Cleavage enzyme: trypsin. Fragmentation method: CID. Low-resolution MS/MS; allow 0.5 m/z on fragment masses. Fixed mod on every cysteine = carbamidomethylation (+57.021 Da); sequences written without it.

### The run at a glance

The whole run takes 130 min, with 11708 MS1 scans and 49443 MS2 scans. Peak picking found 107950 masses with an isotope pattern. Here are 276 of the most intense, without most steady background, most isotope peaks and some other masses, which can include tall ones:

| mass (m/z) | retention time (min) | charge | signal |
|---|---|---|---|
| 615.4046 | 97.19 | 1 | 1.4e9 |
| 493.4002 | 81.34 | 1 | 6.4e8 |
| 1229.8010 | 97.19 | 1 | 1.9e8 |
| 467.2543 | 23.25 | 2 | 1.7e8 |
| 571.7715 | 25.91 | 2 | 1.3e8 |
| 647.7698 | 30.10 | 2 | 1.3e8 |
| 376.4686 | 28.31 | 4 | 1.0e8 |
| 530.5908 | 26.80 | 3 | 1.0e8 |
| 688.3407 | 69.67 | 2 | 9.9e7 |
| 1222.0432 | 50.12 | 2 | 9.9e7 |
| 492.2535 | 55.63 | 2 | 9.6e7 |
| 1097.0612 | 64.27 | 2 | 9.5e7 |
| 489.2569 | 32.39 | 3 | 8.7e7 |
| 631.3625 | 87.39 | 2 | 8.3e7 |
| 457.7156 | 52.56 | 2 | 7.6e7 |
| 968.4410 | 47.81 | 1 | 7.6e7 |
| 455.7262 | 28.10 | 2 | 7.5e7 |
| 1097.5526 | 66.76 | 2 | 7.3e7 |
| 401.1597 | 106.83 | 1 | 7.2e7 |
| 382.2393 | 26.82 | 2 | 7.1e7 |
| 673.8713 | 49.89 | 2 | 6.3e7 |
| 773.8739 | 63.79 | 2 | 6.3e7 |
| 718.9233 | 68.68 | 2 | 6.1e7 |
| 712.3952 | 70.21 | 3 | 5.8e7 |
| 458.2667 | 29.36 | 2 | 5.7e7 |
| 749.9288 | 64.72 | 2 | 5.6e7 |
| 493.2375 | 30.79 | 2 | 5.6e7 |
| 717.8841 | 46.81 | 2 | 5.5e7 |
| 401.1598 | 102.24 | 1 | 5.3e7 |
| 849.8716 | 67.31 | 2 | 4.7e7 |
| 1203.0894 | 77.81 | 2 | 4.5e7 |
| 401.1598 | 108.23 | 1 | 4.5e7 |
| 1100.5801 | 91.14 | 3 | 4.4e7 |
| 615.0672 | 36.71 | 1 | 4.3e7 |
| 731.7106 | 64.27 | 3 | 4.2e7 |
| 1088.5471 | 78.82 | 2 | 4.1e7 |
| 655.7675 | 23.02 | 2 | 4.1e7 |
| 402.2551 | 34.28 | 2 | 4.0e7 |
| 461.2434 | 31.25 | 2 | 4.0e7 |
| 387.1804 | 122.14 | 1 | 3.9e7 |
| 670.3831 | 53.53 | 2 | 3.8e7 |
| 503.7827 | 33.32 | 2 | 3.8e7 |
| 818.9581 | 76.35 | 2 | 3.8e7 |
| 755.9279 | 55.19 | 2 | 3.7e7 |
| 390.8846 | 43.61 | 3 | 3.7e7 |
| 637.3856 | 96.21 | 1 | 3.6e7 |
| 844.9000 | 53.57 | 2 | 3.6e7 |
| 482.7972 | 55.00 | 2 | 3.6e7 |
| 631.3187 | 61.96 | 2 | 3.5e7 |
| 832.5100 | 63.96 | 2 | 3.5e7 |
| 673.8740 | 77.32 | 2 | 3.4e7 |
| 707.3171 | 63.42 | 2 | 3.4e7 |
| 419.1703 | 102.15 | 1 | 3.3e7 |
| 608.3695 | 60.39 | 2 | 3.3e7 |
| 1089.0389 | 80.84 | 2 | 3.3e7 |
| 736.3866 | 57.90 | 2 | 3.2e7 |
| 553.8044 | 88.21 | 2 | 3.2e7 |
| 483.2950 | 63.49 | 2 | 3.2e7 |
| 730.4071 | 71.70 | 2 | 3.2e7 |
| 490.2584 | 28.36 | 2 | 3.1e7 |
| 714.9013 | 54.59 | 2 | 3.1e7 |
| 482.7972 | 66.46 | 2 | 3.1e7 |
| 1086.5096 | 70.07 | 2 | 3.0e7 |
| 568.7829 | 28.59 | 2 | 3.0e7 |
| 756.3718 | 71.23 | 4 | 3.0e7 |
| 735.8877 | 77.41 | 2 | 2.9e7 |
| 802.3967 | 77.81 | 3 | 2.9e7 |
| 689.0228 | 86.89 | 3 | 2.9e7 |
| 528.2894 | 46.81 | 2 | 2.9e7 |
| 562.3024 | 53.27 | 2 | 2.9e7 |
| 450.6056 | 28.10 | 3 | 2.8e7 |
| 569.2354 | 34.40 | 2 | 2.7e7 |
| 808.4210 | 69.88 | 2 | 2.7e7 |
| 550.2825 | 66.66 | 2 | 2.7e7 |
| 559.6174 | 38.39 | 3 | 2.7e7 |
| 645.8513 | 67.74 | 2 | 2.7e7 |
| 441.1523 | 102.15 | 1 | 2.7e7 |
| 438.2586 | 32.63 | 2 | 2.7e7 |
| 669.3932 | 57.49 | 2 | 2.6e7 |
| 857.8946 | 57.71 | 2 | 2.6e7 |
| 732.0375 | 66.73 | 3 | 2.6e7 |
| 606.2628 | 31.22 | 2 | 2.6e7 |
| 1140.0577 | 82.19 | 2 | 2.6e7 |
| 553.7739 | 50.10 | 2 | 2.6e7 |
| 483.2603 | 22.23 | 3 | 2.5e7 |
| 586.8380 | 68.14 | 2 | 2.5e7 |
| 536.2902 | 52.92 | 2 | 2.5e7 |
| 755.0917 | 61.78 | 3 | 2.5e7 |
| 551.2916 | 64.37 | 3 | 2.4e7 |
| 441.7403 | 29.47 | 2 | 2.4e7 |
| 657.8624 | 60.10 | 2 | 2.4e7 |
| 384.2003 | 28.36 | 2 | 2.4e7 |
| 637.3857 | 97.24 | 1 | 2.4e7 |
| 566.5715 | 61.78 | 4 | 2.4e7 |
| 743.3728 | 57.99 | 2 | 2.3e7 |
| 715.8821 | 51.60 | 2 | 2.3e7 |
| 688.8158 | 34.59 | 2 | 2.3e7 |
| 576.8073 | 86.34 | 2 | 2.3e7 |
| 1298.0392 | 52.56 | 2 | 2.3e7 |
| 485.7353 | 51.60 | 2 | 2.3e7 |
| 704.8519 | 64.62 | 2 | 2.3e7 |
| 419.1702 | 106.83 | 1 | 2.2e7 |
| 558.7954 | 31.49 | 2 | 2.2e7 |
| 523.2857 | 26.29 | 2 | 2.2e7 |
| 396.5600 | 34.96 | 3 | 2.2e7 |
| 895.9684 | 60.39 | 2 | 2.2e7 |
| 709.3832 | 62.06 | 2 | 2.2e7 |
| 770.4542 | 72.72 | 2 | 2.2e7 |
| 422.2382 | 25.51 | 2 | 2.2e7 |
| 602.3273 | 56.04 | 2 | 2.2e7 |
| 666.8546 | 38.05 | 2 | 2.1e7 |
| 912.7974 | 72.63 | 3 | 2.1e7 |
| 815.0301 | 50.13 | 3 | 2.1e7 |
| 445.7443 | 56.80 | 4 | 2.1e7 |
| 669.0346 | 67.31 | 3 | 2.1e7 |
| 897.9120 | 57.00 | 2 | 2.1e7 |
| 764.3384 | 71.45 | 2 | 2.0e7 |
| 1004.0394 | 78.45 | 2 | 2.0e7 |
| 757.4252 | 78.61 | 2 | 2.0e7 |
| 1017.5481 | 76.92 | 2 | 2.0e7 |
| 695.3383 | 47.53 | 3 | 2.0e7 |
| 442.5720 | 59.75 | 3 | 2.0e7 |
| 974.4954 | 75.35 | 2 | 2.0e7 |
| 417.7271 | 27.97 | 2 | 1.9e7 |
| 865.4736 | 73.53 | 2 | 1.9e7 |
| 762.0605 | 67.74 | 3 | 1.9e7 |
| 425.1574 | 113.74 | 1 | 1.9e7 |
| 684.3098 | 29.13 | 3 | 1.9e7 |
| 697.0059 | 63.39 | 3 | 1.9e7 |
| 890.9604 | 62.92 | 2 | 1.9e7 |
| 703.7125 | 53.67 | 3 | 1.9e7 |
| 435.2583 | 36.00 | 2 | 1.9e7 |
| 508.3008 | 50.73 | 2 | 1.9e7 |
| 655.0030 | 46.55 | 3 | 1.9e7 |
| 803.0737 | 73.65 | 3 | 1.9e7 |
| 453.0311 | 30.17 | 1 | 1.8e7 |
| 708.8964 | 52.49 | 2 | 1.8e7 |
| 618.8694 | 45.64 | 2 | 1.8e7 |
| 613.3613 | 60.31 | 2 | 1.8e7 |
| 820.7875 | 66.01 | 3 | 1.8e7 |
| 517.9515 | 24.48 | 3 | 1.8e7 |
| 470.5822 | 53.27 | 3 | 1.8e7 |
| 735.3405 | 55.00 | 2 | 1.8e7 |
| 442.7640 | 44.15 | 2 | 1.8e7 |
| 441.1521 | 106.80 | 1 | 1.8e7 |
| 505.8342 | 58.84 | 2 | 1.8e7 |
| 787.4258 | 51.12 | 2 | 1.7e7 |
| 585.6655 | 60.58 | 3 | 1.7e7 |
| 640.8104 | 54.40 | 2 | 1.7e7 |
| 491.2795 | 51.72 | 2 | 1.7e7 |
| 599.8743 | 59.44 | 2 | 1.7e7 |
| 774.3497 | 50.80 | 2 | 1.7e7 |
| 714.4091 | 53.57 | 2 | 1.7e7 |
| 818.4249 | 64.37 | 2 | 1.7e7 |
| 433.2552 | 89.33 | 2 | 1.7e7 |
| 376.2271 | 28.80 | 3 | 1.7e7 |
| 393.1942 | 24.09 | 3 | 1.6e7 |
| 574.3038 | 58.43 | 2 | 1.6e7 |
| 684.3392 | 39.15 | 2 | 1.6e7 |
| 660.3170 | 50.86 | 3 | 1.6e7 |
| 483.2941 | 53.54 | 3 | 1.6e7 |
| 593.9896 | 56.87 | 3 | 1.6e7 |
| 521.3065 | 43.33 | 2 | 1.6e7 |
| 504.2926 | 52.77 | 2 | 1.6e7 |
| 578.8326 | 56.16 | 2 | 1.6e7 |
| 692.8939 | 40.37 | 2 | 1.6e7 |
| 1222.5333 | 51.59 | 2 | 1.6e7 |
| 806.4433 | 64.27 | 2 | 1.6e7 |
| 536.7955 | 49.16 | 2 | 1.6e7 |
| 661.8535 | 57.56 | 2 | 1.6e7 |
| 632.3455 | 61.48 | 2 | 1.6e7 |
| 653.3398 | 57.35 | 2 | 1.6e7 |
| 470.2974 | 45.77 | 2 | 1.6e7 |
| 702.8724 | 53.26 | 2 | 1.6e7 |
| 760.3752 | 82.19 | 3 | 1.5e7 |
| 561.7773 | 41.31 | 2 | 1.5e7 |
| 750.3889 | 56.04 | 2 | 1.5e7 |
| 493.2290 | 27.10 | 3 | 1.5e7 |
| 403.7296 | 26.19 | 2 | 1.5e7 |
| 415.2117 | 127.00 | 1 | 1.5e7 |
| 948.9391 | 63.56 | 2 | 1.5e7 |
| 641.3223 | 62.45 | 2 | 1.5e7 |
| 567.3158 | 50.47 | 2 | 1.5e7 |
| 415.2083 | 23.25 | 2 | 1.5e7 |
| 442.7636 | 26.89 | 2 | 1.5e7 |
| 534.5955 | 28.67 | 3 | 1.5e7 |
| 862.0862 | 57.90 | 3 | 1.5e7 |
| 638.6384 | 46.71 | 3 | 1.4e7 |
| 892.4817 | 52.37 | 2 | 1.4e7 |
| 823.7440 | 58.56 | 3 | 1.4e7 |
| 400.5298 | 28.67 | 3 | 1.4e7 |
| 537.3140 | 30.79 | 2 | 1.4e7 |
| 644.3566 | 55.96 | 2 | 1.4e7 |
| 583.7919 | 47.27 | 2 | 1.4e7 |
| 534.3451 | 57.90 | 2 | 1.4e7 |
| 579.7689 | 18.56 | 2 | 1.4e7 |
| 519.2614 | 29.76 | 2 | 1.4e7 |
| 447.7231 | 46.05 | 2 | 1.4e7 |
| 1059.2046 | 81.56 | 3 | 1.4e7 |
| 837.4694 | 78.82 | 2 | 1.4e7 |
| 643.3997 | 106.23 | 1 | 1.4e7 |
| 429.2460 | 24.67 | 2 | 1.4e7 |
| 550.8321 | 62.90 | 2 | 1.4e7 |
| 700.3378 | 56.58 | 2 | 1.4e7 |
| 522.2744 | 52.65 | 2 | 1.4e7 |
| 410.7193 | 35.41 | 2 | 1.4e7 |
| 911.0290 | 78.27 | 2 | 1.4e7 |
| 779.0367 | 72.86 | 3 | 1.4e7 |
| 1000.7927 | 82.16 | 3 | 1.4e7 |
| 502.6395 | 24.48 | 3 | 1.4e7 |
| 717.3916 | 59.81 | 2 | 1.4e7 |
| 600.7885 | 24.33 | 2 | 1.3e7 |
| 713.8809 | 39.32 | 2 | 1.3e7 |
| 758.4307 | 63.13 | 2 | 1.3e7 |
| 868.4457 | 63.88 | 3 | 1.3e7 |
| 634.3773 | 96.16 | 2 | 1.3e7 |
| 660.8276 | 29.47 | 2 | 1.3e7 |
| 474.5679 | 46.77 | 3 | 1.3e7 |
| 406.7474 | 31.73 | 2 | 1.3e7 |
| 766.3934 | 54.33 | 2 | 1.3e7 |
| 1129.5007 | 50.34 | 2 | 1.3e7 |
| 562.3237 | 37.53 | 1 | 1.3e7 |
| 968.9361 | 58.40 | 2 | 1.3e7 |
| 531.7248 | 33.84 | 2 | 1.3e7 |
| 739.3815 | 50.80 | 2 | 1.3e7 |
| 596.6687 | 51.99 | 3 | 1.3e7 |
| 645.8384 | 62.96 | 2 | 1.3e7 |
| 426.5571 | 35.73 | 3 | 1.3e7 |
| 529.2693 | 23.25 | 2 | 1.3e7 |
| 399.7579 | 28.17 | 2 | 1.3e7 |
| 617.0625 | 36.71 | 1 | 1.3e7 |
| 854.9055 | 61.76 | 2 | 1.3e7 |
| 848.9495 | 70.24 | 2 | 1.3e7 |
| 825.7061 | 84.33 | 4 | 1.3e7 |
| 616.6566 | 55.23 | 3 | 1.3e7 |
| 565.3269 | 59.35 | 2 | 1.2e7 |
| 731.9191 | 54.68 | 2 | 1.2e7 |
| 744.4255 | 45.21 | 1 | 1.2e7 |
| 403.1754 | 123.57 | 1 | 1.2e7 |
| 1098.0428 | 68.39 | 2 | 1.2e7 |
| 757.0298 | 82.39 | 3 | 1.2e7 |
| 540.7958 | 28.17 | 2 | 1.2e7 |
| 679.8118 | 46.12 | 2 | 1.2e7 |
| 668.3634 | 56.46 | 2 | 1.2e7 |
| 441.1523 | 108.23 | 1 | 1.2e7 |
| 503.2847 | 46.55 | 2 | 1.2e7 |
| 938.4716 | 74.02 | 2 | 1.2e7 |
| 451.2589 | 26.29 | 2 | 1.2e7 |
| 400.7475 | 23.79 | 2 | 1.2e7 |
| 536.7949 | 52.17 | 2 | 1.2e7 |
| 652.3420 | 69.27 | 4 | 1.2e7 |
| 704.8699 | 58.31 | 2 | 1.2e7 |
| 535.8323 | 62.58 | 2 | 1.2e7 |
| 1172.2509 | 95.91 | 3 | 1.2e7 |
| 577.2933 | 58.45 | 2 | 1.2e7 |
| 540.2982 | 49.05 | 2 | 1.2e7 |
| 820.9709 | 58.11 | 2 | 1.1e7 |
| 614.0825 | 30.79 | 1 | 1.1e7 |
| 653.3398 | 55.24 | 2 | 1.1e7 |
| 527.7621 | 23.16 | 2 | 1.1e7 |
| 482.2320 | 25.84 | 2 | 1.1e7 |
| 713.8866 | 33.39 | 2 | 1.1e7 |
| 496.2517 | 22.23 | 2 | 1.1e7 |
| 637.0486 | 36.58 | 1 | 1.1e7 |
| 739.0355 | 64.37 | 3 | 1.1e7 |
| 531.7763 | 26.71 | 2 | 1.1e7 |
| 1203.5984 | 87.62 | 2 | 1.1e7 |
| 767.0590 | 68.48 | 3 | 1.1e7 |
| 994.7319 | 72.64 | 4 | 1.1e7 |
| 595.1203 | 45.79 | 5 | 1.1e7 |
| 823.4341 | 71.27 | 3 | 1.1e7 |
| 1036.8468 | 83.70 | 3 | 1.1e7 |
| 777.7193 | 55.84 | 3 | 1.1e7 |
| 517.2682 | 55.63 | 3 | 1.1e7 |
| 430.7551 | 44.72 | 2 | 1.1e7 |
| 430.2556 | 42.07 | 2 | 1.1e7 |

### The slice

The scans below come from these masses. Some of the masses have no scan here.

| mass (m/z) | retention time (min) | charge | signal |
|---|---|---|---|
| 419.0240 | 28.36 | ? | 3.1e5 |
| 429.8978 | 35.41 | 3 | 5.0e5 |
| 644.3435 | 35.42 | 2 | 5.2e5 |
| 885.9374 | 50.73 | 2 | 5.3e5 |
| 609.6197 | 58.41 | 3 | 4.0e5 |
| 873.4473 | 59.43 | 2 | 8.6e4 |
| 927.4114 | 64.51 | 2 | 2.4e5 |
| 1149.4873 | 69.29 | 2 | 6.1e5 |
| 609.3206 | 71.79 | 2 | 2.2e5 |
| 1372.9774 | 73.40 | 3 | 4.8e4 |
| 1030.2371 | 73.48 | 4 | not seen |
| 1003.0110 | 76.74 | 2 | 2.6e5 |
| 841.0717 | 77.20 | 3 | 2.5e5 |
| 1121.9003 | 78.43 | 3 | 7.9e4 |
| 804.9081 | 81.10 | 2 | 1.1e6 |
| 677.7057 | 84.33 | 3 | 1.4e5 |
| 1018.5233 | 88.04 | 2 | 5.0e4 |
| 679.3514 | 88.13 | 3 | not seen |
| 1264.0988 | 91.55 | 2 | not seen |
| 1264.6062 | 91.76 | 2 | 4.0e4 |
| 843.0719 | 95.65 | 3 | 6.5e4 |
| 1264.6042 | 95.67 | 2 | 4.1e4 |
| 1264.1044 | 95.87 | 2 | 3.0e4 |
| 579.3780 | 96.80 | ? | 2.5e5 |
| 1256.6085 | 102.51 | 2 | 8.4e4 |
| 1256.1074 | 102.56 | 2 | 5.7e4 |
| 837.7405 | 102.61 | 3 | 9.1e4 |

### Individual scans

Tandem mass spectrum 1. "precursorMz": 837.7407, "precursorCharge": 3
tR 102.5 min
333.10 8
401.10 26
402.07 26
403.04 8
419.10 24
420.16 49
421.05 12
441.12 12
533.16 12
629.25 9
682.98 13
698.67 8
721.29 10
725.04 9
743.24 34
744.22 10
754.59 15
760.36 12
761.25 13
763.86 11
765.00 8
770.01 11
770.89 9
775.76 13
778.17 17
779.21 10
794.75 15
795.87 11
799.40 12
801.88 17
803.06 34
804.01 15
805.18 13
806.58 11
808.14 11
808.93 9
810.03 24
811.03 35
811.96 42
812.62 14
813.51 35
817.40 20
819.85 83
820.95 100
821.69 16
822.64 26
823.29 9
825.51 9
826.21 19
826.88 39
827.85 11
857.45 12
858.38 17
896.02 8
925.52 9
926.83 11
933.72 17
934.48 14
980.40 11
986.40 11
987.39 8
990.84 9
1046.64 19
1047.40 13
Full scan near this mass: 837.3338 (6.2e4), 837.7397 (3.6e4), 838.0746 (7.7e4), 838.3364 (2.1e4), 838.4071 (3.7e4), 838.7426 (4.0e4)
Leading candidate: SVSQLMNLMDQFMENPLLSASR (very high)
Ions assigned: 333.10 y3; 402.07 b4; 403.04 b4 isotope; 420.16 y4; 421.05 y4 isotope; 533.16 y5; 629.25 y6-NH3 or b6-NH3; 743.24 y7; 744.22 y7 isotope; 754.59 y13^2+ or b13-H2O^2+; 760.36 b7; 819.85 y14^2+; 857.45 y8; 933.72 y16^2+ or b16^2+; 986.40 y9; 987.39 y9 isotope; 1046.64 b18^2+ or y18-H2O^2+

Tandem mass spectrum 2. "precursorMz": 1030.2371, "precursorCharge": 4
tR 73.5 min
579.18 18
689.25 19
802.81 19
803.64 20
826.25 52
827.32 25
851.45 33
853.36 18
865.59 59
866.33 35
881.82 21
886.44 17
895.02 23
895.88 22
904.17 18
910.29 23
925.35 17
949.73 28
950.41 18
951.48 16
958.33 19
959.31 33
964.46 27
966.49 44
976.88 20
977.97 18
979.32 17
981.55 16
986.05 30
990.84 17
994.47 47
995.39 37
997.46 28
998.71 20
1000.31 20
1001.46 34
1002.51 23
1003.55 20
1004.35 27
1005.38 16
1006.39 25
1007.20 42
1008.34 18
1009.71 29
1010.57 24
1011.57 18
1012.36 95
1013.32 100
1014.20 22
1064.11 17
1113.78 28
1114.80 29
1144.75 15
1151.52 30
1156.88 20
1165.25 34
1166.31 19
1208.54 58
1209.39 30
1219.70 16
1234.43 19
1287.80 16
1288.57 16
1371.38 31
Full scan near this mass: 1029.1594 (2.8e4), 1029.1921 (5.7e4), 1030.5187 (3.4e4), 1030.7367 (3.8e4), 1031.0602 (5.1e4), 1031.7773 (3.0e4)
Leading candidate: AYASNMGGYKNEGFVEVLAAQQSPENPNWFQGTADAVR picked at isotope +1 (low)
Ions assigned: 689.25 y7; 851.45 y15^2+; 895.02 y16^2+; 964.46 y9; 1001.46 b19^2+; 1165.25 b22^2+; 1208.54 b23^2+

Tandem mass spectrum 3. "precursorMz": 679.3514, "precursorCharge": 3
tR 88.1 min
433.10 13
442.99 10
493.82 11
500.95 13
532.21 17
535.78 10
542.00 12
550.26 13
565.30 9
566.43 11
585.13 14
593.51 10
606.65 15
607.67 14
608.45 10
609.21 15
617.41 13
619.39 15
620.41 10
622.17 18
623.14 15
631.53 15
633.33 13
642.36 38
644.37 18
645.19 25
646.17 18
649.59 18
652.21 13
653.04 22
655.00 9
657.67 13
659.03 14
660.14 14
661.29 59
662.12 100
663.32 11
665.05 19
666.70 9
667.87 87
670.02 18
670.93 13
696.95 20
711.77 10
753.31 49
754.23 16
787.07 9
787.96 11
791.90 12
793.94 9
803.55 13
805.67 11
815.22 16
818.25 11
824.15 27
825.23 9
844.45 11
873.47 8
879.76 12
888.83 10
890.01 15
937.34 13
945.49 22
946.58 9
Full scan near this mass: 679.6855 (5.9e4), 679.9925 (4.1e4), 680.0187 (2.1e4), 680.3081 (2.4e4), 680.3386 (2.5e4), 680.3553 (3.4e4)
Leading candidate: ELANSAGEDVILAMNTFIK (high)
Ions assigned: 493.82 b10^2+; 550.26 b11^2+; 606.65 b12^2+; 622.17 y5; 642.36 b13^2+; 753.31 y6; 815.22 b16^2+; 937.34 y8

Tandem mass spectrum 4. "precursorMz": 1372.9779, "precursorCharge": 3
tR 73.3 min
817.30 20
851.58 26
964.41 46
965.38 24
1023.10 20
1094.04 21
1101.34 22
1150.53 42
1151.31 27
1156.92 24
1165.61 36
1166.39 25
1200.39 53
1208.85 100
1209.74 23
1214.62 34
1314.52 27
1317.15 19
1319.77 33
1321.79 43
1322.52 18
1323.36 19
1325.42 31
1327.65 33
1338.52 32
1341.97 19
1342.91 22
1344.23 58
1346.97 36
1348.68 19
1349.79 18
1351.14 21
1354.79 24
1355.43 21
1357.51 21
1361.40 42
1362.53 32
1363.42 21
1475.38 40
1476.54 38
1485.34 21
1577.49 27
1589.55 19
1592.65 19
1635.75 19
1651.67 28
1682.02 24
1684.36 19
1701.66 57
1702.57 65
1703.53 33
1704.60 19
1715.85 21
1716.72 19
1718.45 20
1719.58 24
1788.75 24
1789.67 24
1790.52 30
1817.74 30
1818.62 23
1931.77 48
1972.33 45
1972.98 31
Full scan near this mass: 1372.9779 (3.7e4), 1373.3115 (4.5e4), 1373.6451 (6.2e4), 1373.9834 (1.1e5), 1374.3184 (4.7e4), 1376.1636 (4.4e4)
Leading candidate: AYASNMGGYKNEGFVEVLAAQQSPENPNWFQGTADAVR (high)
Ions assigned: 817.30 y8; 851.58 y15^2+; 964.41 y9; 965.38 y9 isotope; 1023.10 y18^2+; 1094.04 y20^2+; 1101.34 b21^2+; 1150.53 y10 or y21^2+; 1200.39 y22^2+; 1208.85 b23^2+; 1314.52 y24^2+; 1321.79 b25^2+; 1325.42 b13-H2O; 1361.40 y12; 1362.53 y12 isotope; 1577.49 b29^2+; 1589.55 b15; 1592.65 y29-H2O^2+; 1701.66 y15; 1788.75 y16; 1789.67 y16 isotope; 1817.74 b17; 1818.62 b17 isotope; 1972.33 b37^2+

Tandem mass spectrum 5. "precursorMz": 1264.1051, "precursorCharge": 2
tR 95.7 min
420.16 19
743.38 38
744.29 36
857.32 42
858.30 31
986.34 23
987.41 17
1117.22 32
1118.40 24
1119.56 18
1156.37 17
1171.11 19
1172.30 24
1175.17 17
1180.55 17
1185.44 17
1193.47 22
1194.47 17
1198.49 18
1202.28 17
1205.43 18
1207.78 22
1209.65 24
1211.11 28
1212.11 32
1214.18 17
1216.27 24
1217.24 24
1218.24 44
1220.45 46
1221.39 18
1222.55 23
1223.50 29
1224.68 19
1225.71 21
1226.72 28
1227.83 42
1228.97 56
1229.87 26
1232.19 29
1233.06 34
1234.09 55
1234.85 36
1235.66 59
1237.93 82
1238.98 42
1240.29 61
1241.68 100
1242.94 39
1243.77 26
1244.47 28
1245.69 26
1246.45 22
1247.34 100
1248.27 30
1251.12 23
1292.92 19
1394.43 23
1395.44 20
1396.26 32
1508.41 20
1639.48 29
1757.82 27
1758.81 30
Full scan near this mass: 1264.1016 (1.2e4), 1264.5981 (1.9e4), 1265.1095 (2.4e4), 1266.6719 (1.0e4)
Compared with scan 1, the neutral mass is about 16.00 Da heavier. Recurring here: that scan's y4, y7 and y8.
Leading candidate: SVSQLMNLMDQFM[+15.9949]ENPLLSASR (moderate) or SVSQLMNLM[+15.9949]DQFMENPLLSASR (very low)
Ions assigned, assuming the first: 420.16 y4; 743.38 y7; 857.32 y8; 986.34 y9 or b9-H2O; 1171.11 y20^2+; 1220.45 y21^2+; 1247.34 b11; 1248.27 b11 isotope; 1394.43 b12; 1395.44 b12 isotope

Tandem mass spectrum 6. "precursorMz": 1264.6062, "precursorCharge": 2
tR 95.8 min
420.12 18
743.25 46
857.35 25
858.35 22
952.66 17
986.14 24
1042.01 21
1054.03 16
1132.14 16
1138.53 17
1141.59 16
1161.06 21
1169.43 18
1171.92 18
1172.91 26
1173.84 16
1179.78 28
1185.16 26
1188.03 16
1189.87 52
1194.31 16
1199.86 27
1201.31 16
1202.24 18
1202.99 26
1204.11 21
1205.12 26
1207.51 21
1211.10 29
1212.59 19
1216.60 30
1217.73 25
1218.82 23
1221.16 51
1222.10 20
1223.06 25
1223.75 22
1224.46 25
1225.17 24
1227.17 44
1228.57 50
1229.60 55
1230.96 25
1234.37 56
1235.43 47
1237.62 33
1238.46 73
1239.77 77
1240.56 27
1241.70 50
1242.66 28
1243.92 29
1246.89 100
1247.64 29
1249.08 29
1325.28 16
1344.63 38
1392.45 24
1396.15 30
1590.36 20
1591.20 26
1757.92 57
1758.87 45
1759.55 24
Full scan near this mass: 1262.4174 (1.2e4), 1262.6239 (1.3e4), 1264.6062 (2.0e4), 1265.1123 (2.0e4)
Leading candidate: SVSQLMNLMDQFM[+15.9949]ENPLLSASR picked at isotope +1 (low) or SVSQLMNLM[+15.9949]DQFMENPLLSASR picked at isotope +1 (very low)
Ions assigned, assuming the first: 420.12 y4; 743.25 y7 or b7-NH3; 857.35 y8; 1229.60 b11-H2O

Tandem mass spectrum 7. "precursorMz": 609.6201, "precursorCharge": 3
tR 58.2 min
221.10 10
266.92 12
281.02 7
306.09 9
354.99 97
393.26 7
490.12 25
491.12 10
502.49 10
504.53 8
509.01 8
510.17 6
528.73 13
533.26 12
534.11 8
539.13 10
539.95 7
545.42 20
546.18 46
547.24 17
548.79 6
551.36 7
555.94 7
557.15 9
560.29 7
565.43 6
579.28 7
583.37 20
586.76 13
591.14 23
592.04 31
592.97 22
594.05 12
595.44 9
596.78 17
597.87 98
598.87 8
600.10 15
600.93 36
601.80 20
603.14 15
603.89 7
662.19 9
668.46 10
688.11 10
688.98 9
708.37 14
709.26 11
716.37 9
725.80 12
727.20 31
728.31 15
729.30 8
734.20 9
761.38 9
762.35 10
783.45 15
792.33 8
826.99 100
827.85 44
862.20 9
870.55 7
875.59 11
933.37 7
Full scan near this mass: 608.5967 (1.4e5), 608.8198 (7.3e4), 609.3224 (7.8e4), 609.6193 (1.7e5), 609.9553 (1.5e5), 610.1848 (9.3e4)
Leading candidate: SSSDDELKAWDAEFVK (very high)
Ions assigned: 354.99 y6^2+; 393.26 y3; 551.36 b10-H2O^2+; 560.29 b10^2+; 668.46 y11^2+; 708.37 y6; 716.37 b7-H2O; 725.80 y12^2+; 734.20 b7; 783.45 y13^2+; 826.99 y14^2+; 870.55 y15^2+; 933.37 b9

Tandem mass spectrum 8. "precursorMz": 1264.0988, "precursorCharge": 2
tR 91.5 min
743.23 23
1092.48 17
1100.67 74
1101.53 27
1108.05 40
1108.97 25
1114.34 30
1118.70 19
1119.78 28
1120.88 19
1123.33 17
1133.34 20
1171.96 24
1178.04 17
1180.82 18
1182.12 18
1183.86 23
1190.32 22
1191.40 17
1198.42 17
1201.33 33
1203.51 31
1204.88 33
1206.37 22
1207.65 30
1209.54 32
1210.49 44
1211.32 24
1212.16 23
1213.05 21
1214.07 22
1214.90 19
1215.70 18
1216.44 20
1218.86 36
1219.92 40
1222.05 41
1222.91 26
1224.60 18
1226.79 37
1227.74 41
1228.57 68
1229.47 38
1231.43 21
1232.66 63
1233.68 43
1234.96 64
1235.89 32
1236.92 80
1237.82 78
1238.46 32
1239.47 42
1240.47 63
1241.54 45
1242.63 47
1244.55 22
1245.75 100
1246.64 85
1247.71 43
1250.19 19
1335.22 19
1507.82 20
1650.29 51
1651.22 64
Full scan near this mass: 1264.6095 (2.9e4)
Leading candidate: SVSQLMNLMDQFM[+15.9949]ENPLLSASR (low)
Ions assigned: 743.23 b7-NH3 or y7; 1118.70 y19-H2O^2+; 1133.34 y10

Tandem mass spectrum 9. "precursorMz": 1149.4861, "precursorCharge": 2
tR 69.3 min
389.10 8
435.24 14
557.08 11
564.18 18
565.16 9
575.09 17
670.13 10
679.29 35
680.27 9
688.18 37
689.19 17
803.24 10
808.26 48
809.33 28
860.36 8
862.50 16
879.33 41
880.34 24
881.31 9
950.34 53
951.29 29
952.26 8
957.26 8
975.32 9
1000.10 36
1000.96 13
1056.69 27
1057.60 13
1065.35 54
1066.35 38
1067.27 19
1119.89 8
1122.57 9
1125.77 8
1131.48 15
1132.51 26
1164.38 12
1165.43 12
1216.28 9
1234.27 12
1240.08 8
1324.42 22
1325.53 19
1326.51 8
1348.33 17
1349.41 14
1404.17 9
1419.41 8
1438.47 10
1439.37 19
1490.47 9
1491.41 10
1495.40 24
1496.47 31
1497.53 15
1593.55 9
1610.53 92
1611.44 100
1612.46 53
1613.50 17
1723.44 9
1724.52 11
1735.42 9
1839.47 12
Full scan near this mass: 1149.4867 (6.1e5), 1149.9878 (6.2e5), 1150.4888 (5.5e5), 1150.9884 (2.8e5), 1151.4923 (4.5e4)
Leading candidate: GEICDIN[+0.9840]GNCVDAAEDELFR (high)
Ions assigned: 435.24 y3; 557.08 b5-H2O; 564.18 y4; 575.09 b5; 670.13 b6-H2O; 679.29 y5; 680.27 y5 isotope; 688.18 b6; 689.19 b6 isotope; 803.24 b7; 808.26 y6; 809.33 y6 isotope; 860.36 b8; 862.50 y15^2+; 879.33 y7; 880.34 y7 isotope; 950.34 y8; 951.29 y8 isotope; 957.26 b9-NH3; 1000.10 y17^2+; 1065.35 y9; 1066.35 y9 isotope; 1164.38 y10; 1216.28 b11-NH3; 1324.42 y11; 1325.53 y11 isotope; 1348.33 b12; 1349.41 b12 isotope; 1419.41 b13; 1438.47 y12; 1490.47 b14; 1495.40 y13; 1593.55 y14-NH3; 1610.53 y14; 1611.44 y14 isotope

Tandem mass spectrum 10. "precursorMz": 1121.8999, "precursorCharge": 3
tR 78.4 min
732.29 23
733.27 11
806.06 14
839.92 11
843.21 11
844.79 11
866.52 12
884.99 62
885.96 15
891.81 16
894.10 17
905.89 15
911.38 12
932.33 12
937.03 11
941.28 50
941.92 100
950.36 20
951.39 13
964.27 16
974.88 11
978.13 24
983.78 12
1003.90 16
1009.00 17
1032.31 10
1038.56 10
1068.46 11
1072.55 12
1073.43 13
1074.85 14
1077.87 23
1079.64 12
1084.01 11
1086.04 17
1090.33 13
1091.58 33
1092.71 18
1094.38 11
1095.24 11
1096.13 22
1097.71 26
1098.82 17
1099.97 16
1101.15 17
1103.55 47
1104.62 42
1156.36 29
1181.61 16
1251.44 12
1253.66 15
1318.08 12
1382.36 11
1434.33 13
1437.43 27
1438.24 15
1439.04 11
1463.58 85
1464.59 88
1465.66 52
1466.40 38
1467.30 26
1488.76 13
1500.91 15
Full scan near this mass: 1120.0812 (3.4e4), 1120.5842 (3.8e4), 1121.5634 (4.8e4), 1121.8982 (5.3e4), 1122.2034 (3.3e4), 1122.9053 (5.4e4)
Leading candidate: LALAEDSADRGDVTSLATIPSNMEVEAQFLAK picked at isotope +1 (low)
Ions assigned: 884.99 b18-H2O^2+; 894.10 b18^2+; 1463.58 y13; 1464.59 y13 isotope

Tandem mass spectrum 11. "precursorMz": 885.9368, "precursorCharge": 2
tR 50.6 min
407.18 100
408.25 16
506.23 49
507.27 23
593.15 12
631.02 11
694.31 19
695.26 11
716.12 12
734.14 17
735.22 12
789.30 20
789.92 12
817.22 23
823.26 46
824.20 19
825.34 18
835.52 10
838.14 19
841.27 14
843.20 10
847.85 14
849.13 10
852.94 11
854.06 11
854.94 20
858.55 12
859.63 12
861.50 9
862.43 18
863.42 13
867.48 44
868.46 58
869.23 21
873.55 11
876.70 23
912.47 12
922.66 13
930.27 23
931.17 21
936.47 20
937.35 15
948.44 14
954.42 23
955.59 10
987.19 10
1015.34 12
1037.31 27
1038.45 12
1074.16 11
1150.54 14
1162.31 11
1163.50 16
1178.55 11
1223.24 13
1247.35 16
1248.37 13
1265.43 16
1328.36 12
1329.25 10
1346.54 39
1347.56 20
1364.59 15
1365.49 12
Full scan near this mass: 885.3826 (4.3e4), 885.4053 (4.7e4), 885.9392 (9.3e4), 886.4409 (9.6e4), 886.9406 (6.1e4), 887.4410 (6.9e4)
Leading candidate: SSDTETLTIETSVPYK (very high)
Ions assigned: 407.18 y3; 408.25 y3 isotope; 506.23 y4; 593.15 a6 or y5; 694.31 y6; 695.26 y6 isotope; 734.14 b7; 817.22 b8-H2O; 823.26 y7; 824.20 y7 isotope; 936.47 y8; 937.35 y8 isotope; 948.44 b9; 1150.54 y10; 1178.55 b11; 1265.43 b12; 1346.54 b13-H2O; 1347.56 b13-H2O isotope; 1364.59 b13; 1365.49 b13 isotope

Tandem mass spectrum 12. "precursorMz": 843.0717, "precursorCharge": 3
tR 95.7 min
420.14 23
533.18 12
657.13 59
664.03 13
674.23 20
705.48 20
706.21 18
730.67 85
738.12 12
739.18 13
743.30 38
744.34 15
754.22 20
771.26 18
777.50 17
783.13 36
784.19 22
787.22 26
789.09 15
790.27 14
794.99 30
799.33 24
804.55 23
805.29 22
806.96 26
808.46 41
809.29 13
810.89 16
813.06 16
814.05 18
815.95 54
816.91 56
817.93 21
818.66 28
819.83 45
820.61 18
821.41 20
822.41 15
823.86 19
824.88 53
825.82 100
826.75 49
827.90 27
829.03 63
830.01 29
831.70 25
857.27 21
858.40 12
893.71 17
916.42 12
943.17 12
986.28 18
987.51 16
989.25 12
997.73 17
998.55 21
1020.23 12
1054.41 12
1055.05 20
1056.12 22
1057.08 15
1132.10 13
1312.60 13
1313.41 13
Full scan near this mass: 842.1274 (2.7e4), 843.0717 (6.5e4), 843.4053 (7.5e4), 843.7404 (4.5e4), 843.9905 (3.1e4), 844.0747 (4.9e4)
Compared with scan 1, this peptide measures about 15.99 Da heavier. Recurring here: scan 1's y4, y5, y7 and y14^2+.
Leading candidate: SVSQLM[+15.9949]NLMDQFMENPLLSASR (low) or SVSQLMNLM[+15.9949]DQFMENPLLSASR (very low) or SVSQLMNLMDQFM[+15.9949]ENPLLSASR (very low)
Ions assigned, assuming the first: 420.14 y4; 533.18 y5; 706.21 b12^2+; 743.30 y7; 744.34 y7 isotope; 754.22 y13^2+; 771.26 b13^2+; 819.83 y14^2+; 1054.41 b18^2+ or y18-H2O^2+

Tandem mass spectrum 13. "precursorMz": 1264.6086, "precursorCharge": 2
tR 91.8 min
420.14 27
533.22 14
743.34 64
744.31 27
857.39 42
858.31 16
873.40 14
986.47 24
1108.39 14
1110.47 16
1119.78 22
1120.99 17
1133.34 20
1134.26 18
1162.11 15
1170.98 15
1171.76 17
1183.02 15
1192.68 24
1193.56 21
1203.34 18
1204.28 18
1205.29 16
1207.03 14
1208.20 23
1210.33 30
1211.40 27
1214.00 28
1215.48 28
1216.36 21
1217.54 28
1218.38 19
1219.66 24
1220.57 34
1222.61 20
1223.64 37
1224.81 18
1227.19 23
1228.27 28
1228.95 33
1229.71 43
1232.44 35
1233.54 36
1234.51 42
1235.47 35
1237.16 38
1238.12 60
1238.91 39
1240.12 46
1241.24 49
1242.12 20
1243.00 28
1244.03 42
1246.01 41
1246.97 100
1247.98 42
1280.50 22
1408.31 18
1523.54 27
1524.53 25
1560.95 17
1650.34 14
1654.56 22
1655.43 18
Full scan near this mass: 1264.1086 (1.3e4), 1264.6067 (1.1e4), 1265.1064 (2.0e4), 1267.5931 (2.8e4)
Leading candidate: SVSQLMNLMDQFM[+15.9949]ENPLLSASR picked at isotope +1 (very high)
Ions assigned: 420.14 y4; 533.22 y5; 743.34 y7; 744.31 y7 isotope; 857.39 y8; 858.31 y8 isotope; 873.40 b8; 986.47 y9; 1133.34 y10; 1170.98 y20^2+; 1220.57 y21^2+; 1280.50 y11; 1523.54 y13 or b13-H2O; 1654.56 y14; 1655.43 y14 isotope

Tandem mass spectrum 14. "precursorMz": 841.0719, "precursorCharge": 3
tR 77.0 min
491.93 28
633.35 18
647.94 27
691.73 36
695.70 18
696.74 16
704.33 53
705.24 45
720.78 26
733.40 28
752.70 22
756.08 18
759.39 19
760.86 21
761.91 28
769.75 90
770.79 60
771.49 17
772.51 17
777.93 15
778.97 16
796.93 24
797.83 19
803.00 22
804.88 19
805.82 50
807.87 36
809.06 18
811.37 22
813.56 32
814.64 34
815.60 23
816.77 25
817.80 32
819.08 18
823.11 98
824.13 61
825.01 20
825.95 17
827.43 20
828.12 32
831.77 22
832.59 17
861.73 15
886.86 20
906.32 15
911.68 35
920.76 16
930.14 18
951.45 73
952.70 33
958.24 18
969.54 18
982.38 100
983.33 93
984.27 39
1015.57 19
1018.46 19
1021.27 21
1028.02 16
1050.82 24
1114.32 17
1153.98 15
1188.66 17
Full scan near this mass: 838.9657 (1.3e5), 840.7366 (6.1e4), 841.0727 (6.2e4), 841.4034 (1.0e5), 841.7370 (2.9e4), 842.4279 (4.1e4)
Leading candidate: unassigned

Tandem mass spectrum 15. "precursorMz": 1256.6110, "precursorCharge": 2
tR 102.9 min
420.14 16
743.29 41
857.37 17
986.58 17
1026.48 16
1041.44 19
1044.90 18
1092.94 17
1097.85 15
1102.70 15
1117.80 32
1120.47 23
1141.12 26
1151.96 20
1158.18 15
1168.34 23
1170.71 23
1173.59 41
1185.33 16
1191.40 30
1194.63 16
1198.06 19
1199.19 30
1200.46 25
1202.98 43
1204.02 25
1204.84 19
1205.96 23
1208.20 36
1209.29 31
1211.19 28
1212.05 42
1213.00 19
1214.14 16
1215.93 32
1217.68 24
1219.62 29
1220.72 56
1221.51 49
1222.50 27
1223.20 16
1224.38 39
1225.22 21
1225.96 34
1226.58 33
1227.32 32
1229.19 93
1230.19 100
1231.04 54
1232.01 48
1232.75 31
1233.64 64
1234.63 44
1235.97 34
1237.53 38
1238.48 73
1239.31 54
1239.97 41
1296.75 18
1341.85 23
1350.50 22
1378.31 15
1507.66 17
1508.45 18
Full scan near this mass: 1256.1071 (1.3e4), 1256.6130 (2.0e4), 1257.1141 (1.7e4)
Leading candidate: SVSQLMNLMDQFMENPLLSASR picked at isotope +1 (low) or SVSQLMN[+0.9840]LMDQFMENPLLSASR (very low)
Ions assigned, assuming the first: 420.14 y4; 743.29 y7; 857.37 y8; 986.58 y9; 1117.80 y10; 1219.62 a11; 1507.66 y13 or b13-H2O

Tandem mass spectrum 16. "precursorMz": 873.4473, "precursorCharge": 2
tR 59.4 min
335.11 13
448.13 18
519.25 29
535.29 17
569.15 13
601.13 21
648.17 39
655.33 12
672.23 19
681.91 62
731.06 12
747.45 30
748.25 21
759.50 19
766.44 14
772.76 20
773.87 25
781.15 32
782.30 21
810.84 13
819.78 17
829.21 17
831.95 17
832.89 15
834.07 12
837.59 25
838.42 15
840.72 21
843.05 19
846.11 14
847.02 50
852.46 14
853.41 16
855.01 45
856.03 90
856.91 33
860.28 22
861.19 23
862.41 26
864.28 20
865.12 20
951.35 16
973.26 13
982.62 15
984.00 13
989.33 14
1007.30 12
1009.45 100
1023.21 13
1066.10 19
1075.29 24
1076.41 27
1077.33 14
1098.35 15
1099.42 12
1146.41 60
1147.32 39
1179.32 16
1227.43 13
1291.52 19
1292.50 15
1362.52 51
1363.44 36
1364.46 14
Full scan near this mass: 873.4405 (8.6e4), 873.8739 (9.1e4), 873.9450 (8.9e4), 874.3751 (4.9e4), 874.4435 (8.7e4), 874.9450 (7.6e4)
Leading candidate: AIAQANTSEIVEALCR (very high)
Ions assigned: 335.11 y2; 448.13 y3; 519.25 y4; 569.15 b6; 648.17 y5; 681.91 y12^2+; 747.45 y6; 781.15 y14^2+; 860.28 y7; 864.28 p-H2O^2+; 989.33 y8; 1076.41 y9; 1077.33 y9 isotope; 1098.35 b11; 1099.42 b11 isotope; 1227.43 b12; 1291.52 y11; 1292.50 y11 isotope; 1362.52 y12; 1363.44 y12 isotope

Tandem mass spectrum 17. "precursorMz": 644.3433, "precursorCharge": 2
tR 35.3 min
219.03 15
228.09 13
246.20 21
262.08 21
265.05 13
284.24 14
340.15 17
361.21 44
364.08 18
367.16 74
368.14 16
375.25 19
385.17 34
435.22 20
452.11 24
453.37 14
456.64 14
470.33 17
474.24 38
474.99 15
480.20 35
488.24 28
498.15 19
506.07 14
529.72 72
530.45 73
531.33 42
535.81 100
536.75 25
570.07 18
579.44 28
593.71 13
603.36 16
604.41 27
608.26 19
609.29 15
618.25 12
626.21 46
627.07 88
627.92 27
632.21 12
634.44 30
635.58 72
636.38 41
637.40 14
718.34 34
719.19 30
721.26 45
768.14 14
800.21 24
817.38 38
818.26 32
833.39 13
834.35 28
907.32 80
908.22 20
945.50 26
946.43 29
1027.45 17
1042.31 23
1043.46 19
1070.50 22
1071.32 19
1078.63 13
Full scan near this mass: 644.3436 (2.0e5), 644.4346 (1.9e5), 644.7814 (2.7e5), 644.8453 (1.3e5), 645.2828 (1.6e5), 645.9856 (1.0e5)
Leading candidate: NDIKVDDLEVK (very high)
Ions assigned: 228.09 y2-H2O; 246.20 y2; 375.25 y3; 470.33 y4-H2O; 488.24 y4; 529.72 y9^2+; 603.36 y5; 635.58 p-H2O^2+; 718.34 y6; 800.21 b7; 817.38 y7; 945.50 y8; 1042.31 b9

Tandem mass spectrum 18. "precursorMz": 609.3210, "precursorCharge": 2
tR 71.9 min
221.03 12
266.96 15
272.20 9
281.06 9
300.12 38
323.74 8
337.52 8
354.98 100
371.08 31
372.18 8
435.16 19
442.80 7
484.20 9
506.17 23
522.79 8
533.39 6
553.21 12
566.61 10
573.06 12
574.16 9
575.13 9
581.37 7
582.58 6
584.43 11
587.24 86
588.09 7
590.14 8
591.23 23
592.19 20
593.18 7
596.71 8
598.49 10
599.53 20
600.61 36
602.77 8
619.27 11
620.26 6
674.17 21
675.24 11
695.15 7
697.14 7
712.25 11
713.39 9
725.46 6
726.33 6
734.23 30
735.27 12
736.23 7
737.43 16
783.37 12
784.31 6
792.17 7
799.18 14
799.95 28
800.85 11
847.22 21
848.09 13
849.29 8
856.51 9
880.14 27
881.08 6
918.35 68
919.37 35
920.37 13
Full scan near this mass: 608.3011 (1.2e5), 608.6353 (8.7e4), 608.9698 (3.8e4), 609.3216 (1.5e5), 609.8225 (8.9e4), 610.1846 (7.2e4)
Leading candidate: LWALDIAEMR (very high)
Ions assigned: 272.20 a2; 300.12 b2; 371.08 b3; 372.18 b3 isotope; 435.16 y3; 484.20 b4; 506.17 y4; 581.37 b5-H2O; 600.61 p-H2O^2+; 619.27 y5; 620.26 y5 isotope; 712.25 b6; 734.23 y6; 735.27 y6 isotope; 783.37 b7; 784.31 b7 isotope; 847.22 y7; 848.09 y7 isotope; 918.35 y8; 919.37 y8 isotope

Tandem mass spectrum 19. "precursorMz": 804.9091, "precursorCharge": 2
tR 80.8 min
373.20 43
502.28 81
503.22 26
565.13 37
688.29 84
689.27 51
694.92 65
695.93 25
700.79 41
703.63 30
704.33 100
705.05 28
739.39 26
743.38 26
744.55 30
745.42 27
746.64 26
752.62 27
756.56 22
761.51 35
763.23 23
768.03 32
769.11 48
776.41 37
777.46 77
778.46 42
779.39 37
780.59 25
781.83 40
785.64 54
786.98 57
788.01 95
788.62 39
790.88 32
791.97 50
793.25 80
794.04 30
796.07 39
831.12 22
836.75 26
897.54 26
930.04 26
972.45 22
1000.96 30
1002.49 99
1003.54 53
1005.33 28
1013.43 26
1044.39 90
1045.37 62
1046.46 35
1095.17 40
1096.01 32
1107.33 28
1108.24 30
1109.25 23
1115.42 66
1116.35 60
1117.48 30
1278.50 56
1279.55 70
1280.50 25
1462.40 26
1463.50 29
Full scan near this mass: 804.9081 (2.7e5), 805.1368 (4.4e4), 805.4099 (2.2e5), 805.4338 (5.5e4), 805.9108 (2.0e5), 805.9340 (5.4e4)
Leading candidate: MAQYANELWELLK (very high)
Ions assigned: 373.20 y3; 502.28 y4; 503.22 y4 isotope; 565.13 b5; 688.29 y5; 703.63 y11^2+; 739.39 y12^2+; 796.07 p-H2O^2+; 1044.39 y8; 1045.37 y8 isotope; 1107.33 b9; 1115.42 y9; 1278.50 y10; 1462.40 b12; 1463.50 b12 isotope

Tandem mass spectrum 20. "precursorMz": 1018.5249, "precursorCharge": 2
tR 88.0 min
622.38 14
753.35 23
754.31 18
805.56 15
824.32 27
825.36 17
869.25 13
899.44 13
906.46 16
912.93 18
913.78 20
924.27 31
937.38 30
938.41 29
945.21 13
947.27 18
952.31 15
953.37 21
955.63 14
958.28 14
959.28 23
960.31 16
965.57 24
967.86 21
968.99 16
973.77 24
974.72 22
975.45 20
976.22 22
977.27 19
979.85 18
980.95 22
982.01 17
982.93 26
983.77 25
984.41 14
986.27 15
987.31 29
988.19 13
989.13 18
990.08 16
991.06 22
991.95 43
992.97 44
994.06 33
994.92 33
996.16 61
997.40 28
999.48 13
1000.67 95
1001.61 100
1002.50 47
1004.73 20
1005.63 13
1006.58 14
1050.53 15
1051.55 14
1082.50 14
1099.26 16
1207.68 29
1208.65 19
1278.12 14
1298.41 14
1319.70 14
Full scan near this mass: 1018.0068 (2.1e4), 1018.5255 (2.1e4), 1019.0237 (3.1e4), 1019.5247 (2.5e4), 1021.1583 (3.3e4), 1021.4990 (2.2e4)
Same neutral mass as scan 3, in a different charge state and at about the same time. Shared peaks include that scan's y5, y6 and y8.
Leading candidate: ELANSAGEDVILAMNTFIK (high)
Ions assigned: 622.38 y5; 753.35 y6; 824.32 y7; 825.36 y7 isotope; 869.25 b9-H2O; 937.38 y8; 986.27 b10; 1050.53 y9; 1082.50 b11-NH3

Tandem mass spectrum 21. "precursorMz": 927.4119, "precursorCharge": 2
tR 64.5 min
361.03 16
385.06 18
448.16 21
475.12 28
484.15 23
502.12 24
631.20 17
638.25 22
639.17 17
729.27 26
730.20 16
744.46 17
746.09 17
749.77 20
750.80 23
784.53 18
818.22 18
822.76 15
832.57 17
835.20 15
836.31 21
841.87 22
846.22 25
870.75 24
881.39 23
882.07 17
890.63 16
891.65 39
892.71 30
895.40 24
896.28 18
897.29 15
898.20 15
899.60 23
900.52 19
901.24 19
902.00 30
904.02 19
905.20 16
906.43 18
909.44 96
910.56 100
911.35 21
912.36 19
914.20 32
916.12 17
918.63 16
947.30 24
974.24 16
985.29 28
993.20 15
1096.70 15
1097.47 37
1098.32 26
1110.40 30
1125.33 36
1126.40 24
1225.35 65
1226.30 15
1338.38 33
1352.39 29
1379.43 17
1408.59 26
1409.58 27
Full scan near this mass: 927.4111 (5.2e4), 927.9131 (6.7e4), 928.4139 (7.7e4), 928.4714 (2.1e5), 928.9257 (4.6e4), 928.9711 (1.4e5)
Leading candidate: [+42.0106]-MQTVQVDEDQYNWR (high)
Ions assigned: 361.03 y2; 385.06 b3-H2O; 475.12 y3; 484.15 b4-H2O; 502.12 b4; 638.25 y4; 729.27 b6; 730.20 b6 isotope; 881.39 y6; 1125.33 y8; 1126.40 y8 isotope; 1352.39 y10; 1379.43 b11

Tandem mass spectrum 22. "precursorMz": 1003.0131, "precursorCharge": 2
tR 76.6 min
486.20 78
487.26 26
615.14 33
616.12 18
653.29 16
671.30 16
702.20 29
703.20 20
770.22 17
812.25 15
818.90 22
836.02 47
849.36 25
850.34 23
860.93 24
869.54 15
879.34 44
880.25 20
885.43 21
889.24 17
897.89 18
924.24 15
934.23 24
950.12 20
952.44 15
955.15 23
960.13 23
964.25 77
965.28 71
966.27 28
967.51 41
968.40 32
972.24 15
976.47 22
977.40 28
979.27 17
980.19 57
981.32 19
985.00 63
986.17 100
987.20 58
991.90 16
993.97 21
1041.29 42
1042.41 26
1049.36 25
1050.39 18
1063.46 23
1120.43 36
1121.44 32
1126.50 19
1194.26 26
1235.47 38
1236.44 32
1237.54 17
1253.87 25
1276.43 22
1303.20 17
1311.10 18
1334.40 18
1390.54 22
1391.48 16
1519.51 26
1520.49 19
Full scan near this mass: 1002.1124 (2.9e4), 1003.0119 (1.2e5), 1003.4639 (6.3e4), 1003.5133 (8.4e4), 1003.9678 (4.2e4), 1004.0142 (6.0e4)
Leading candidate: VEIESLVDGVDFSEPLTR (very high)
Ions assigned: 486.20 y4; 487.26 y4 isotope; 615.14 y5; 671.30 b6; 702.20 y6; 770.22 b7; 849.36 y7; 885.43 b8; 924.24 b9-H2O; 964.25 y8; 993.97 p-H2O^2+; 1041.29 b10; 1042.41 b10 isotope; 1063.46 y9; 1120.43 y10; 1235.47 y11; 1236.44 y11 isotope; 1334.40 y12; 1390.54 b13; 1391.48 b13 isotope; 1519.51 b14; 1520.49 b14 isotope

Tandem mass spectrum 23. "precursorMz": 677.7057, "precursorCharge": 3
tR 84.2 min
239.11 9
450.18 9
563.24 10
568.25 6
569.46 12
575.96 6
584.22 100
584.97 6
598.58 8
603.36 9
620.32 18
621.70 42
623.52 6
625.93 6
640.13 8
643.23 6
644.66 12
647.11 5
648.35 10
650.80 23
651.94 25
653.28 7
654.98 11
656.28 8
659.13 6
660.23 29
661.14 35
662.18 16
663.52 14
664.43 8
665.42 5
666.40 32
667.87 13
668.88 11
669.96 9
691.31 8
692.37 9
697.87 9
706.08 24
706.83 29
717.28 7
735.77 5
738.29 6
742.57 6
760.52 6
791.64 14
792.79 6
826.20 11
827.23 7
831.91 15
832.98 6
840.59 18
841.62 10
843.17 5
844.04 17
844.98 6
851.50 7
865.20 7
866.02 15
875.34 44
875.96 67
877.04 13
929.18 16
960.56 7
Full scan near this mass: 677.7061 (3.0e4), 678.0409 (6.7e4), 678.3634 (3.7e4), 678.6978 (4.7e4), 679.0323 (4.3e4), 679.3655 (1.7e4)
Leading candidate: NKLDENLLITWAGIFQR (very high)
Ions assigned: 450.18 y3; 563.24 y4; 620.32 y5; 691.31 y6; 706.83 b12^2+; 791.64 b14^2+; 865.20 b15^2+; 929.18 b16^2+

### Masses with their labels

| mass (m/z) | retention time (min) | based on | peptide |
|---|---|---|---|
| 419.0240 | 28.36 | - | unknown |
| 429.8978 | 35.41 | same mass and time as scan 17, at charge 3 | NDIKVDDLEVK |
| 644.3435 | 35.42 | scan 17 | NDIKVDDLEVK |
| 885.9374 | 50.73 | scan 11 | SSDTETLTIETSVPYK |
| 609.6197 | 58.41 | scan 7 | SSSDDELKAWDAEFVK |
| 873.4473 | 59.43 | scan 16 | AIAQANTSEIVEALCR |
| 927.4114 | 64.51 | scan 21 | [+42.0106]-MQTVQVDEDQYNWR |
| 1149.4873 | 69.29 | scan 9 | GEICDIN[+0.9840]GNCVDAAEDELFR |
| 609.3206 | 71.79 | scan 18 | LWALDIAEMR |
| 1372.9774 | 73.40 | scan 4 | AYASNMGGYKNEGFVEVLAAQQSPENPNWFQGTADAVR |
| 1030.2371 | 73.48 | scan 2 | AYASNMGGYKNEGFVEVLAAQQSPENPNWFQGTADAVR picked at isotope +1 (uncertain) |
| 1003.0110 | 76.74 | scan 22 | VEIESLVDGVDFSEPLTR |
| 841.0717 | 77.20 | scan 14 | unknown |
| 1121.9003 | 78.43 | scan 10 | LALAEDSADRGDVTSLATIPSNMEVEAQFLAK picked at isotope +1 (only a guess) |
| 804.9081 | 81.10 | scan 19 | MAQYANELWELLK |
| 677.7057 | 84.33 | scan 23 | NKLDENLLITWAGIFQR |
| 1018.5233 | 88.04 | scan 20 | ELANSAGEDVILAMNTFIK |
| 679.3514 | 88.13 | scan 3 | ELANSAGEDVILAMNTFIK |
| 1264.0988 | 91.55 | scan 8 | SVSQLMNLMDQFM[+15.9949]ENPLLSASR (uncertain) |
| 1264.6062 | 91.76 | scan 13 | SVSQLMNLMDQFM[+15.9949]ENPLLSASR picked at isotope +1 |
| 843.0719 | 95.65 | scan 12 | SVSQLM[+15.9949]NLMDQFMENPLLSASR (site uncertain) |
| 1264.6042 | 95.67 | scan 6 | SVSQLMNLMDQFM[+15.9949]ENPLLSASR picked at isotope +1 (only a guess) |
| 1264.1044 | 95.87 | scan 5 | SVSQLMNLMDQFM[+15.9949]ENPLLSASR (site uncertain) |
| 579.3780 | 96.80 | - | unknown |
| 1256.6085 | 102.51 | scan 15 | SVSQLMNLMDQFMENPLLSASR picked at isotope +1 (uncertain) |
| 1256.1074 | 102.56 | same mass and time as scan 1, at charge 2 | SVSQLMNLMDQFMENPLLSASR |
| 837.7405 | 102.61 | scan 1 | SVSQLMNLMDQFMENPLLSASR |